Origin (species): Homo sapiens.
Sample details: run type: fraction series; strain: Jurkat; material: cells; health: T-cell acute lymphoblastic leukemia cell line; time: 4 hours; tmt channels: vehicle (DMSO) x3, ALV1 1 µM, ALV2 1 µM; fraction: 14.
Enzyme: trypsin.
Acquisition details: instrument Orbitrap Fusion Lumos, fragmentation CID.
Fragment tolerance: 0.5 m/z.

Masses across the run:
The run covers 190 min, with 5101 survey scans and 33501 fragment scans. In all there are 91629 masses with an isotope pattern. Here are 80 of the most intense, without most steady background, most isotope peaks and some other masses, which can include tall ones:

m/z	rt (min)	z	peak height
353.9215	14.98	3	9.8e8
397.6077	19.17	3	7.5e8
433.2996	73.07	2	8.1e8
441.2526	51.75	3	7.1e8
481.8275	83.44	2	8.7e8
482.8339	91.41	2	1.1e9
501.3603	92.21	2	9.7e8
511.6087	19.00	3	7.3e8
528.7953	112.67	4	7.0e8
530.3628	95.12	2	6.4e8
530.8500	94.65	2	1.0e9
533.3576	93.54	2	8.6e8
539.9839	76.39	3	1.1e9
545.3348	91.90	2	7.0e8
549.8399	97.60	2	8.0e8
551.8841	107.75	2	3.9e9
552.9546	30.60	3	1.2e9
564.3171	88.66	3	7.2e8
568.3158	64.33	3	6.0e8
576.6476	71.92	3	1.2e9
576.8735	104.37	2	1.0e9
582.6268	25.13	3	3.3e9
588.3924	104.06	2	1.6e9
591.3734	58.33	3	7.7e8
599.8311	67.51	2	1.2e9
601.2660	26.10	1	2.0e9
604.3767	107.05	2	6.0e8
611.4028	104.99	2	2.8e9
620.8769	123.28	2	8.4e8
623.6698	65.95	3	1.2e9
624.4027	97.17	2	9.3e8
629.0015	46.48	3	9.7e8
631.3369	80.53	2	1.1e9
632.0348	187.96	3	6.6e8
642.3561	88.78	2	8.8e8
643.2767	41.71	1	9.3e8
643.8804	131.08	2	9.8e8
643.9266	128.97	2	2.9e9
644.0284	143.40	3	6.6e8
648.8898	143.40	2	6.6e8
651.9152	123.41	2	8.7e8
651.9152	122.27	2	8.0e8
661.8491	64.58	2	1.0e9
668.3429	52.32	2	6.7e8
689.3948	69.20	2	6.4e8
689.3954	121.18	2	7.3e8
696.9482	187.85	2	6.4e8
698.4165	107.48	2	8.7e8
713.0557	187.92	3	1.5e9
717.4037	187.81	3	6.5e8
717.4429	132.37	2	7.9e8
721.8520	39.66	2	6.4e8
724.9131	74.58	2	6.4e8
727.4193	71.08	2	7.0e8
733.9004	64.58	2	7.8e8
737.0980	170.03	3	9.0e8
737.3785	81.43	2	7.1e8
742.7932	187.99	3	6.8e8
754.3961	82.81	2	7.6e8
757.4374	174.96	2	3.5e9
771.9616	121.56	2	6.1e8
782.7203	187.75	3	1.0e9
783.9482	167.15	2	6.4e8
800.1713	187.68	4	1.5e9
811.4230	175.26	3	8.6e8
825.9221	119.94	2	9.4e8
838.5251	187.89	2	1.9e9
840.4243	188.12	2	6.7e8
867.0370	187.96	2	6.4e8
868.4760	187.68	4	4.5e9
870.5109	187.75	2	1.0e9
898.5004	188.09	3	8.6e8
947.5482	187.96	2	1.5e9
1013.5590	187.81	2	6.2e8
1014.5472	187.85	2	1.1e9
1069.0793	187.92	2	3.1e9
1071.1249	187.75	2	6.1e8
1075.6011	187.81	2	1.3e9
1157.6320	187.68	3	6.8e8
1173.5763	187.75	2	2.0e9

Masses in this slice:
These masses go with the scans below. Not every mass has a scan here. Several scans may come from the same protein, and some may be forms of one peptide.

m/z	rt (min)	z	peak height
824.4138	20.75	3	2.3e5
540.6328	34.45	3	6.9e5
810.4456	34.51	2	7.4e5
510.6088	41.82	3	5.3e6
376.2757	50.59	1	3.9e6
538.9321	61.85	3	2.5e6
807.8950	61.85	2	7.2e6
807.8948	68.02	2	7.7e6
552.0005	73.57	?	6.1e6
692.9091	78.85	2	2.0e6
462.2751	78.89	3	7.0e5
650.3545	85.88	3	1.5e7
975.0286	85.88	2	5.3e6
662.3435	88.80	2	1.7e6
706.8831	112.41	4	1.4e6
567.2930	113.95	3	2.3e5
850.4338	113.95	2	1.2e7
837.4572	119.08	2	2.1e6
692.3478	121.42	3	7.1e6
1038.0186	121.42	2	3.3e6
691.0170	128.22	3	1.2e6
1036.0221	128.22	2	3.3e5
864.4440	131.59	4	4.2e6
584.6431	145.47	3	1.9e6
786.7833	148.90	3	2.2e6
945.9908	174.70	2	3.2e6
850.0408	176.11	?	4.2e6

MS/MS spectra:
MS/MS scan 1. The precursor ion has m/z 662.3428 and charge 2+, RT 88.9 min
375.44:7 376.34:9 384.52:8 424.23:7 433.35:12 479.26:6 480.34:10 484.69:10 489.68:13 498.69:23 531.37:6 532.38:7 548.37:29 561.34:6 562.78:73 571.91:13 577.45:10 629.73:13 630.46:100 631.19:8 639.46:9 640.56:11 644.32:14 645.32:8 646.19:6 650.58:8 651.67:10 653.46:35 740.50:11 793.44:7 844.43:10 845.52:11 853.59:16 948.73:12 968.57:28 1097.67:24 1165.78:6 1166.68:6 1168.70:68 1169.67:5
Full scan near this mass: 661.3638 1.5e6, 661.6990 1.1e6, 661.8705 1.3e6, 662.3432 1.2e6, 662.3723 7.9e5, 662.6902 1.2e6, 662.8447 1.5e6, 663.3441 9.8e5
Peak labels: b3 577.45, prec-H2O 2+ 653.46, b4 740.50, b5 853.59, b6 968.57, b7 1097.67, b8 1168.70, b8 isotope 1169.67
Candidate: [+229.1629]-AYLYLDEAH
How sure: probable
Other possibilities: [+229.1629]-AYLYIDEAH - unlikely
From: Serine palmitoyltransferase 2 (SPTLC2, O15270) (or a close relative)

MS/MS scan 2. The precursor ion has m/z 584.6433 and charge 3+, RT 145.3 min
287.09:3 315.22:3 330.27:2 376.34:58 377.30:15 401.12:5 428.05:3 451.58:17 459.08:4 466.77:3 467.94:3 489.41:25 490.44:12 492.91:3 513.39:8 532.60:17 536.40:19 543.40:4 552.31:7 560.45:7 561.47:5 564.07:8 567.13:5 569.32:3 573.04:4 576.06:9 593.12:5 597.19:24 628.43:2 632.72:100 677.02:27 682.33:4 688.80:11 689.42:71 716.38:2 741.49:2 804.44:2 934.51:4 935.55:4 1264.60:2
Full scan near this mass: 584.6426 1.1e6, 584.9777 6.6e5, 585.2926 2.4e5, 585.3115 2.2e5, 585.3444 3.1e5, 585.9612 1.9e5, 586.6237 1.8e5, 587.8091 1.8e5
Peak labels: y1 376.34, y1 isotope 377.30, b6 2+ 467.94, y2 489.41, b7 2+ 532.60, y3-NH3 543.40, y3 560.45, b3-H2O 569.32, b8 2+ 597.19, b9 2+ 632.72, b10 2+ 688.80, y4 689.42, b4 716.38, b6 934.51
Candidate: [+229.1629]-DLEESMEEALK[+229.1629]
How sure: confident
From: AT-rich interactive domain-containing protein 4A (ARID4A, P29374)

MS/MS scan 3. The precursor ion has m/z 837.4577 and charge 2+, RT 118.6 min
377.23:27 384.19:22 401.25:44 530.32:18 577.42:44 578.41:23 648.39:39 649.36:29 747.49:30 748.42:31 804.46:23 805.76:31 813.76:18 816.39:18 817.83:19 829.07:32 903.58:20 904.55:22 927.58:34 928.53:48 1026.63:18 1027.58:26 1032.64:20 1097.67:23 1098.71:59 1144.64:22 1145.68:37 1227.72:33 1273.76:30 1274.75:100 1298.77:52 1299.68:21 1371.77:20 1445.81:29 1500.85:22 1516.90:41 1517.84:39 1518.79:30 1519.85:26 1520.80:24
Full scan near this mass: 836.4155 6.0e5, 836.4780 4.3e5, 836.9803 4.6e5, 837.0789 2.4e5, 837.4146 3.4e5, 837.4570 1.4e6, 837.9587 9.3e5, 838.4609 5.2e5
Peak labels: b1 377.23, y3-NH3 384.19, y3 401.25, y4 530.32, b3 577.42, b4 648.39, b5 747.49, b6 804.46, b7 903.58, y8 927.58, y9 1026.63, y10 1097.67, b9 1144.64, b10 1273.76
Candidate: [+229.1629]-FAEAVGVQLEPER
How sure: confident
From: Rho GTPase-activating protein 30 (ARHGAP30, Q7Z6I6)

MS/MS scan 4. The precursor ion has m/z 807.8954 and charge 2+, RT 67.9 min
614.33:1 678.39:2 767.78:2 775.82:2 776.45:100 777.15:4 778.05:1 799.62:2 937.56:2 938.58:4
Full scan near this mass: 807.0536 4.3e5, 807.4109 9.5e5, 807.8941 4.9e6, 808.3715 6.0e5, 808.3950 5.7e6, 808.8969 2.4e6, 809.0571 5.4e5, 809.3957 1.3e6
Peak labels: no assignments
Candidate: [+229.1629]-EGM[+15.9949]DMNYIIQR
How sure: possible
From: SAP30-binding protein (SAP30BP, Q9UHR5), if the peptide is right

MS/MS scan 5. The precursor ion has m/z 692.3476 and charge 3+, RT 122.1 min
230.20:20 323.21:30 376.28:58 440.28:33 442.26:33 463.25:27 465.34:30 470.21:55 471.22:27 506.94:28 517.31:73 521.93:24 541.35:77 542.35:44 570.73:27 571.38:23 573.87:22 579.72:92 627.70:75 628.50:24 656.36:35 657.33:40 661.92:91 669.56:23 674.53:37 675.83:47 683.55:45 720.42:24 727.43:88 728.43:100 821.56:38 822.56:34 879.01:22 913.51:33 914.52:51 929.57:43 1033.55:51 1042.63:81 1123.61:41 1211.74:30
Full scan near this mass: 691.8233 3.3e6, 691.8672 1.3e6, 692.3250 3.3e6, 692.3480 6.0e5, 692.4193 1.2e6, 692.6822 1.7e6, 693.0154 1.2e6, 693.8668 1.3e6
Peak labels: b2 440.28, y5 463.25, b6 2+ 465.34, y11 2+ 517.31, b7 2+ 521.93, y12 2+ 573.87, b10-H2O 2+ or b4-H2O 669.56, y8 720.42, b15 2+ 879.01, b6 929.57, y11 1033.55, b7 1042.63
Candidate: [+229.1629]-PLSC[+57.0215]LELPSEGAEGSGSR
How sure: probable
From: Rho GTPase-activating protein 30 (ARHGAP30, Q7Z6I6)

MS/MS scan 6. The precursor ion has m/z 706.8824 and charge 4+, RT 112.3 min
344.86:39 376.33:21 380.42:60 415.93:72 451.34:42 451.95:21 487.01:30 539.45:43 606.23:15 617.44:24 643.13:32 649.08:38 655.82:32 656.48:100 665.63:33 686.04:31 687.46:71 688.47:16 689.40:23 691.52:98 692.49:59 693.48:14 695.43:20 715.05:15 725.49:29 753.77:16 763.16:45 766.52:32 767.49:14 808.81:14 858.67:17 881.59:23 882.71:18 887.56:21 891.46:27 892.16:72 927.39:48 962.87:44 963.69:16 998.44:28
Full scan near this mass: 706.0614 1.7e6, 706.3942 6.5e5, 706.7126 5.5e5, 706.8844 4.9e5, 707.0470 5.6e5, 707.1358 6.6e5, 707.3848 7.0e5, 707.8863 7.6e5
Peak labels: y1 376.33, y2 539.45, b18 3+ or b13-H2O 2+ 606.23, b5 617.44, b19 3+ 649.08, b20 3+ 687.46, y4-H2O 691.52, b22 3+ 725.49, b23 3+ 763.16, y5 766.52, y5 isotope 767.49, b16 2+ 808.81, y6 881.59, y14 2+ 891.46, y15 2+ 927.39, y16 2+ 962.87, y17 2+ 998.44
Candidate: [+229.1629]-SSAAAAAAAAAGQIHHVTQN[+0.9840]GGLYK[+229.1629]
How sure: likely
Other possibilities: [+229.1629]-SSAAAAAAAAAGQ[+0.9840]IHHVTQNGGLYK[+229.1629] - unlikely
From: Serine palmitoyltransferase 2 (SPTLC2, O15270)

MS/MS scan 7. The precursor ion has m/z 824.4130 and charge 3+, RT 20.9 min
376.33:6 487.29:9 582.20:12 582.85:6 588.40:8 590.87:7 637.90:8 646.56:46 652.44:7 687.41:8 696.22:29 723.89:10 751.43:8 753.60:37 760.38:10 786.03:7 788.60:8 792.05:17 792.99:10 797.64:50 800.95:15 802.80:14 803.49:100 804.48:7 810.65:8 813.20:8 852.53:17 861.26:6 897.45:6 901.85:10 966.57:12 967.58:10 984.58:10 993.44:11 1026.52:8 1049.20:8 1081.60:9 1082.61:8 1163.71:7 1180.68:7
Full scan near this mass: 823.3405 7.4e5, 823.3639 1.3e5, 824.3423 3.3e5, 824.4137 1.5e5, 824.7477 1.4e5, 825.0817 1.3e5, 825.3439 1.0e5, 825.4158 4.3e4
Peak labels: y1 376.33, b2 487.29, y8 2+ 590.87, b9 2+ 646.56, y3 652.44, b10 2+ 696.22, y4 751.43, b11 2+ 753.60, b12 2+ 810.65, y5 852.53, b6 897.45, y6 966.57, y15 2+ 993.44, b7 1026.52, y7 1081.60, y7 isotope 1082.61, b8 1163.71, y8 1180.68
Candidate: [+229.1629]-QEPQGQEHQVDNTVM[+15.9949]EK[+229.1629]
How sure: confident
From: Angiomotin-like protein 1 (AMOTL1, Q8IY63)

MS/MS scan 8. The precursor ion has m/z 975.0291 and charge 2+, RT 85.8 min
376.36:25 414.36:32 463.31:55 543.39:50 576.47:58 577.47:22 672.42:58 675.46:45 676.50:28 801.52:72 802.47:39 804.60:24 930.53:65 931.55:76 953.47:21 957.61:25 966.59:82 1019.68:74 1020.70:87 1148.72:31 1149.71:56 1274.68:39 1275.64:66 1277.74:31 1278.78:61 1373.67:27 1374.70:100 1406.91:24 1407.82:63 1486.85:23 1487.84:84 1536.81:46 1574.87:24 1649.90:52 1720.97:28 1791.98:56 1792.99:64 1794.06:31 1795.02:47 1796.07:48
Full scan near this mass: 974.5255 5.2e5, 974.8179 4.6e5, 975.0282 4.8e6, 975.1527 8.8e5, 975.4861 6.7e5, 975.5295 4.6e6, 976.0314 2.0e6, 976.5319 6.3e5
Peak labels: y1 376.36, b2 414.36, y2 463.31, b3 543.39, y3 576.47, y3 isotope 577.47, b4 672.42, y4 675.46, b5 801.52, b5 isotope 802.47, y5 804.60, b6 930.53, y8 1019.68, y9 1148.72, b10 1274.68, y10 1277.74, b11 1373.67, y11 1406.91, b12 1486.85
Candidate: [+229.1629]-ALEEEEGGTEVLSK[+229.1629]
How sure: confident
From: tRNA-dihydrouridine(16/17) synthase [NAD(P)(+)]-like (DUS1L, Q6P1R4)

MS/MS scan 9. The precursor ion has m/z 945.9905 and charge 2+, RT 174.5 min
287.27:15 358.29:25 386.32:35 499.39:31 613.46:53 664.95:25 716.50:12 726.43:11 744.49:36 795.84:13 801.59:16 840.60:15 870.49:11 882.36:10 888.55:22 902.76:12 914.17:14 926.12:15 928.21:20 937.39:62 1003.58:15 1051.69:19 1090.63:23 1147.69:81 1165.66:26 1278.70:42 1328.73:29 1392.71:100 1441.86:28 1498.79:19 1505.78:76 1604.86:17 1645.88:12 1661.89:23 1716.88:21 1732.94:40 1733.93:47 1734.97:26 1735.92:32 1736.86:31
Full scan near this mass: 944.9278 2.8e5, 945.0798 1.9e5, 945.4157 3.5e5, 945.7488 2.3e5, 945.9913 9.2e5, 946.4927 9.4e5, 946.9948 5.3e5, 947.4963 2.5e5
Peak labels: b1 287.27, a2 358.29, b2 386.32, b3 499.39, b4 613.46, a5 716.50, y6 726.43, b5 744.49, b6 801.59, y7 840.60, b7-H2O 870.49, b7 888.55, prec-H2O 2+ 937.39, y8 1003.58, b8 1051.69, y9 1090.63, y10 1147.69, b9 1165.66, y11 1278.70, b10 1328.73, y12 1392.71, b11 1441.86, b12 1498.79, y13 1505.78, y14 1604.86, b13 1645.88, b14 1716.88
Candidate: [+229.1629]-GVINMGSYNYLGFAR
How sure: confident
From: Serine palmitoyltransferase 2 (SPTLC2, O15270)

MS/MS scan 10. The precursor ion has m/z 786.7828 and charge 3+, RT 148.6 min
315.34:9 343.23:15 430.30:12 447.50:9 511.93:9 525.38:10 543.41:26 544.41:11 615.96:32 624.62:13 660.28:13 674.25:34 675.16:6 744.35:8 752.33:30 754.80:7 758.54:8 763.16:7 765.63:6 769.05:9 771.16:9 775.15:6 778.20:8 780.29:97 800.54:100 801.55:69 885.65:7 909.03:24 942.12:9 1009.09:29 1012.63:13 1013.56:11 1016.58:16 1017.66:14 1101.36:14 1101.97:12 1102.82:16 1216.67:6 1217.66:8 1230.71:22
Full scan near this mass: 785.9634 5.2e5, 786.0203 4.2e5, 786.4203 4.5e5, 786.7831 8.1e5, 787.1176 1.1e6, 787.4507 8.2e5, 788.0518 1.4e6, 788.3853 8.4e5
Peak labels: a1 315.34, b1 343.23, b2 430.30, b6 2+ 447.50, b7 2+ 511.93, b3-H2O 525.38, b3 543.41, b3 isotope 544.41, b9 2+ 624.62, b10 2+ 674.25, b12-H2O 2+ 771.16, b12 2+ 780.29, y7 800.54, y9 1012.63, y9 isotope 1013.56, b9-NH3 1230.71
Candidate: [+229.1629]-LSLPPREPQVPDPLLSSQR
How sure: probable
From: Rho GTPase-activating protein 30 (ARHGAP30, Q7Z6I6)

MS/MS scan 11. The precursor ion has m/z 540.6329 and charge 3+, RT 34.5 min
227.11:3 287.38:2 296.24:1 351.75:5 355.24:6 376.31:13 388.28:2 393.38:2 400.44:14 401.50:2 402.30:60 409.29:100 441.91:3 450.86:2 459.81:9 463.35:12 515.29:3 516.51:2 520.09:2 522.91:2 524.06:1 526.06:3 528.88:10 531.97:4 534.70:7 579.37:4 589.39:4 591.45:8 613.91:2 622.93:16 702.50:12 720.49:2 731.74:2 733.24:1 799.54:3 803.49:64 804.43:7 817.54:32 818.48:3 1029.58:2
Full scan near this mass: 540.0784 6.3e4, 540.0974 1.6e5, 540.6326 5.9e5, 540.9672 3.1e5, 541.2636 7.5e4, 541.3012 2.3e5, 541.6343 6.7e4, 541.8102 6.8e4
Peak labels: y1 376.31, b5-H2O 2+ 393.38, y5-H2O 2+ 400.44, b5 2+ 402.30, y5 2+ 409.29, b6-H2O 2+ 441.91, y6 2+ 459.81, y2 463.35, b7 2+ 515.29, prec-H2O 3+ 534.70, b8 2+ 579.37, b3 589.39, y3 591.45, b9 2+ 622.93, b4 702.50, y4 720.49, y5-H2O 799.54, b5 803.49, b5 isotope 804.43, y5 817.54, y5 isotope 818.48, b7 1029.58
Candidate: [+229.1629]-C[+57.0215]AQITPEQSK[+229.1629]
How sure: confident
From: Serine/threonine-protein kinase PAK 2 (PAK2, Q13177) (or a close relative)

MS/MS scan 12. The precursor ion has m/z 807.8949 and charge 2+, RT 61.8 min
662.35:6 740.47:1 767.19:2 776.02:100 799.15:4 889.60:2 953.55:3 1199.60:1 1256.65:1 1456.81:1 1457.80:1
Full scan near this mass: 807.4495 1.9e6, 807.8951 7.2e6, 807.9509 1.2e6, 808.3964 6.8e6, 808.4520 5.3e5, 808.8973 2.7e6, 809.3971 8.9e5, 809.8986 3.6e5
Peak labels: b4 662.35, prec-H2O 2+ 799.15, y7 953.55, y10 1256.65
Candidate: [+229.1629]-EGMDM[+15.9949]NYIIQR
How sure: probable
From: SAP30-binding protein (SAP30BP, Q9UHR5)

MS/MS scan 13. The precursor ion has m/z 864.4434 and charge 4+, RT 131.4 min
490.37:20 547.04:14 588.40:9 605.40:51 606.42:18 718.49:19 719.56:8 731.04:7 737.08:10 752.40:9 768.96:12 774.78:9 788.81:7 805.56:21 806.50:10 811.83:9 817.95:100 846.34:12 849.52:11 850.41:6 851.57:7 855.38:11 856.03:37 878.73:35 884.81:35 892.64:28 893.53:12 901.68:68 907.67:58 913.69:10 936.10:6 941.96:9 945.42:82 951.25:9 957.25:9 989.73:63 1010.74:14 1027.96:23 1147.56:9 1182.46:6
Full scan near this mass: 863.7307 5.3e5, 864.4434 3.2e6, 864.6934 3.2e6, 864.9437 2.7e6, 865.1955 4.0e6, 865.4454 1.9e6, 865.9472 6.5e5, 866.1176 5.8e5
Peak labels: y2 490.37, y3-NH3 588.40, y3 605.40, y3 isotope 606.42, y4 718.49, y4 isotope 719.56, b20 3+ 774.78, y20 3+ 788.81, y5 805.56, y5 isotope 806.50, b6 849.52, b6 isotope 850.41, b22 3+ 855.38, y6 or b15 2+ 892.64, b16 2+ 957.25, y20 2+ 1182.46
Candidate: [+229.1629]-ISSFGQNEAGSEPHIEAHSLELSSLDNK[+229.1629]
How sure: probable
From: AT-rich interactive domain-containing protein 4A (ARID4A, P29374)

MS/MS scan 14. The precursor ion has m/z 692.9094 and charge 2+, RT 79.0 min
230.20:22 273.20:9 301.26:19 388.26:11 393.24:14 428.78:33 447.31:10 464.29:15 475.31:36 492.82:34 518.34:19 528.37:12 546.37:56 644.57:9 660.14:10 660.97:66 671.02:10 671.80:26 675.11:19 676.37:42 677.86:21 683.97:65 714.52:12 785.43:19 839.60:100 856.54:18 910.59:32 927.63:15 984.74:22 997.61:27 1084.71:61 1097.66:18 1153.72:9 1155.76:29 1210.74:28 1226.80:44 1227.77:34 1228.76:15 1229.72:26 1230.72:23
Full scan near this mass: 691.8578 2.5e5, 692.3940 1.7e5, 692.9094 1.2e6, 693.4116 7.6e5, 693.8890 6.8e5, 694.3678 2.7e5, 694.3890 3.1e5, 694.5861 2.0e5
Peak labels: a1 273.20, b1 301.26, b2 388.26, a3 447.31, b3 475.31, a4 518.34, b4-H2O 528.37, b4 546.37, prec-H2O 2+ 683.97, b6 714.52, b7 785.43, y9 839.60, b8 856.54, y10 910.59, b9 927.63, y11 997.61, y12 1084.71, b11 1097.66, b12 1210.74
Candidate: [+229.1629]-ASSAPAAAAGLLR
How sure: confident
From: Mitogen-activated protein kinase kinase kinase 1 (MAP3K1, Q13233)

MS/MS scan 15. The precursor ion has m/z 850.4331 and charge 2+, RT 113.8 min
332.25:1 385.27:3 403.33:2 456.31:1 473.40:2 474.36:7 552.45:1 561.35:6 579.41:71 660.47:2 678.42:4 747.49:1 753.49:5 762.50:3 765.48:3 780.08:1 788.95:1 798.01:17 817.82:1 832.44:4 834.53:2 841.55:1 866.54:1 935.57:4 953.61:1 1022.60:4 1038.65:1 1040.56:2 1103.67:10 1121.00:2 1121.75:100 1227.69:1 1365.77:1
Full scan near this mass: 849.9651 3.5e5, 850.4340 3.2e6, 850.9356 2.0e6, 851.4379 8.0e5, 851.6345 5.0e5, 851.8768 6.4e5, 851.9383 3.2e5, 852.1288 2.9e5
Peak labels: y6-H2O 561.35, y6 579.41, b4 660.47, y7 678.42, y8 765.48, b14 2+ 798.01, b6 834.53, b9-H2O 1103.67, b9 1121.75
Candidate: [+229.1629]-STELSSTSVPFSAAS
How sure: confident
From: Transcription factor MafK (MAFK, O60675)

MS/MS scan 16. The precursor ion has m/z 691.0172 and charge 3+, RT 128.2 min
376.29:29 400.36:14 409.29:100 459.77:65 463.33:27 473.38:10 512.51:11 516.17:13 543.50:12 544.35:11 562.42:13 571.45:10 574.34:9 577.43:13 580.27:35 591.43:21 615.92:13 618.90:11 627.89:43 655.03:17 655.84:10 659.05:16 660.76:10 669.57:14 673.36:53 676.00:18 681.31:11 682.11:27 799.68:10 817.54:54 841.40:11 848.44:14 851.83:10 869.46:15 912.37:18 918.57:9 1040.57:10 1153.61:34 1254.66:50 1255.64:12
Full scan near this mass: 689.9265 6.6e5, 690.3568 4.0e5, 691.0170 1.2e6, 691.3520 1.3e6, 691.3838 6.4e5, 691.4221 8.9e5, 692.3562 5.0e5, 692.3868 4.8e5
Against scan 11, the neutral mass is about 451.15 Da heavier. The peaks in common include scan 11's y1, y2, y3, y5, y5 2+ and y6 2+. Shifted by that mass, divided by the ion's charge: scan 11's b3 to 1040.57 (b9 here), b4 to 1153.61 (b10 here), b5 to 1254.66 (b11 here), b5 2+ to 627.89 (b11 2+ here), b9 2+ to 848.44 (b15 2+ here).
Peak labels: y1 376.29, y5 2+ 409.29, y6 2+ 459.77, y2 463.33, y8-H2O 2+ 571.45, y3-NH3 574.34, b10 2+ 577.43, y8 2+ 580.27, y3 591.43, y9 2+ 615.92, b11-H2O 2+ 618.90, b11 2+ 627.89, b6 681.31, y5 817.54, b7 841.40, b15 2+ 848.44, b8 912.37, y6 918.57, b9 1040.57, b10 1153.61, b11 1254.66, b11 isotope 1255.64
Candidate: LTDFGFC[+57.0215]AQITPEQSK[+229.1629]
How sure: confident
From: Serine/threonine-protein kinase PAK 2 (PAK2, Q13177) (or a close relative)

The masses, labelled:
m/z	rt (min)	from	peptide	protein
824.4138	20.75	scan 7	[+229.1629]-QEPQGQEHQVDNTVM[+15.9949]EK[+229.1629]	AMOTL1
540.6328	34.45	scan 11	[+229.1629]-C[+57.0215]AQITPEQSK[+229.1629]	PAK2 (or a close relative)
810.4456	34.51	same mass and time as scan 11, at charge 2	[+229.1629]-C[+57.0215]AQITPEQSK[+229.1629]	PAK2 (or a close relative)
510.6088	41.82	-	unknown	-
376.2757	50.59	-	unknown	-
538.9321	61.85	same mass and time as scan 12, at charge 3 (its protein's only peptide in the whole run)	[+229.1629]-EGMDM[+15.9949]NYIIQR	SAP30BP (rests on one peptide)
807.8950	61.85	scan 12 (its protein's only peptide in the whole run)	[+229.1629]-EGMDM[+15.9949]NYIIQR	SAP30BP (rests on one peptide)
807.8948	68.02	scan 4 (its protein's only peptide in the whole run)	[+229.1629]-EGM[+15.9949]DMNYIIQR (uncertain)	SAP30BP, if the peptide is right (rests on one peptide)
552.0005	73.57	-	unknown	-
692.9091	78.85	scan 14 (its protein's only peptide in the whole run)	[+229.1629]-ASSAPAAAAGLLR	MAP3K1 (rests on one peptide)
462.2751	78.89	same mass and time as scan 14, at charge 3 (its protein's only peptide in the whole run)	[+229.1629]-ASSAPAAAAGLLR	MAP3K1 (rests on one peptide)
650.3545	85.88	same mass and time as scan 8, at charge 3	[+229.1629]-ALEEEEGGTEVLSK[+229.1629]	DUS1L
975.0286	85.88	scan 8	[+229.1629]-ALEEEEGGTEVLSK[+229.1629]	DUS1L
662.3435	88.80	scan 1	[+229.1629]-AYLYLDEAH	SPTLC2 (or a close relative)
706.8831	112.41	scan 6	[+229.1629]-SSAAAAAAAAAGQIHHVTQN[+0.9840]GGLYK[+229.1629] (site uncertain)	SPTLC2
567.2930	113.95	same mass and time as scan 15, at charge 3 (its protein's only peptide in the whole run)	[+229.1629]-STELSSTSVPFSAAS	MAFK (rests on one peptide)
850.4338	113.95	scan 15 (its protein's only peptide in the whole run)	[+229.1629]-STELSSTSVPFSAAS	MAFK (rests on one peptide)
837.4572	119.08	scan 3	[+229.1629]-FAEAVGVQLEPER	ARHGAP30
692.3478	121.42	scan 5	[+229.1629]-PLSC[+57.0215]LELPSEGAEGSGSR	ARHGAP30
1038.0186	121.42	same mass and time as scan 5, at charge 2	[+229.1629]-PLSC[+57.0215]LELPSEGAEGSGSR	ARHGAP30
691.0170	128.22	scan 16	LTDFGFC[+57.0215]AQITPEQSK[+229.1629]	PAK2 (or a close relative)
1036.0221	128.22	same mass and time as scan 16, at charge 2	LTDFGFC[+57.0215]AQITPEQSK[+229.1629]	PAK2 (or a close relative)
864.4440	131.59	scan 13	[+229.1629]-ISSFGQNEAGSEPHIEAHSLELSSLDNK[+229.1629]	ARID4A
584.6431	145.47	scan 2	[+229.1629]-DLEESMEEALK[+229.1629]	ARID4A
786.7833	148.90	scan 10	[+229.1629]-LSLPPREPQVPDPLLSSQR	ARHGAP30
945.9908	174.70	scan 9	[+229.1629]-GVINMGSYNYLGFAR	SPTLC2
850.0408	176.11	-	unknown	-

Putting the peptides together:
- Scans 1, 6 and 9: 3 peptides of Serine palmitoyltransferase 2 (SPTLC2, O15270). These scans cover residues 32-56, 169-183 and 339-347 of its 562 residues. 1 of the peptides could also come from a close relative.
- Scans 2 and 13: 2 peptides of AT-rich interactive domain-containing protein 4A (ARID4A, P29374). These scans cover residues 423-433 and 809-836 of its 1257 residues.
- Scans 3, 5 and 10: 3 peptides of Rho GTPase-activating protein 30 (ARHGAP30, Q7Z6I6). These scans cover residues 114-126, 1046-1063 and 1066-1084 of its 1101 residues.
- Scans 11 and 16: 2 peptides of Serine/threonine-protein kinase PAK 2 (PAK2, Q13177). These scans cover residues 384-399 of its 524 residues. Each could also come from a close relative.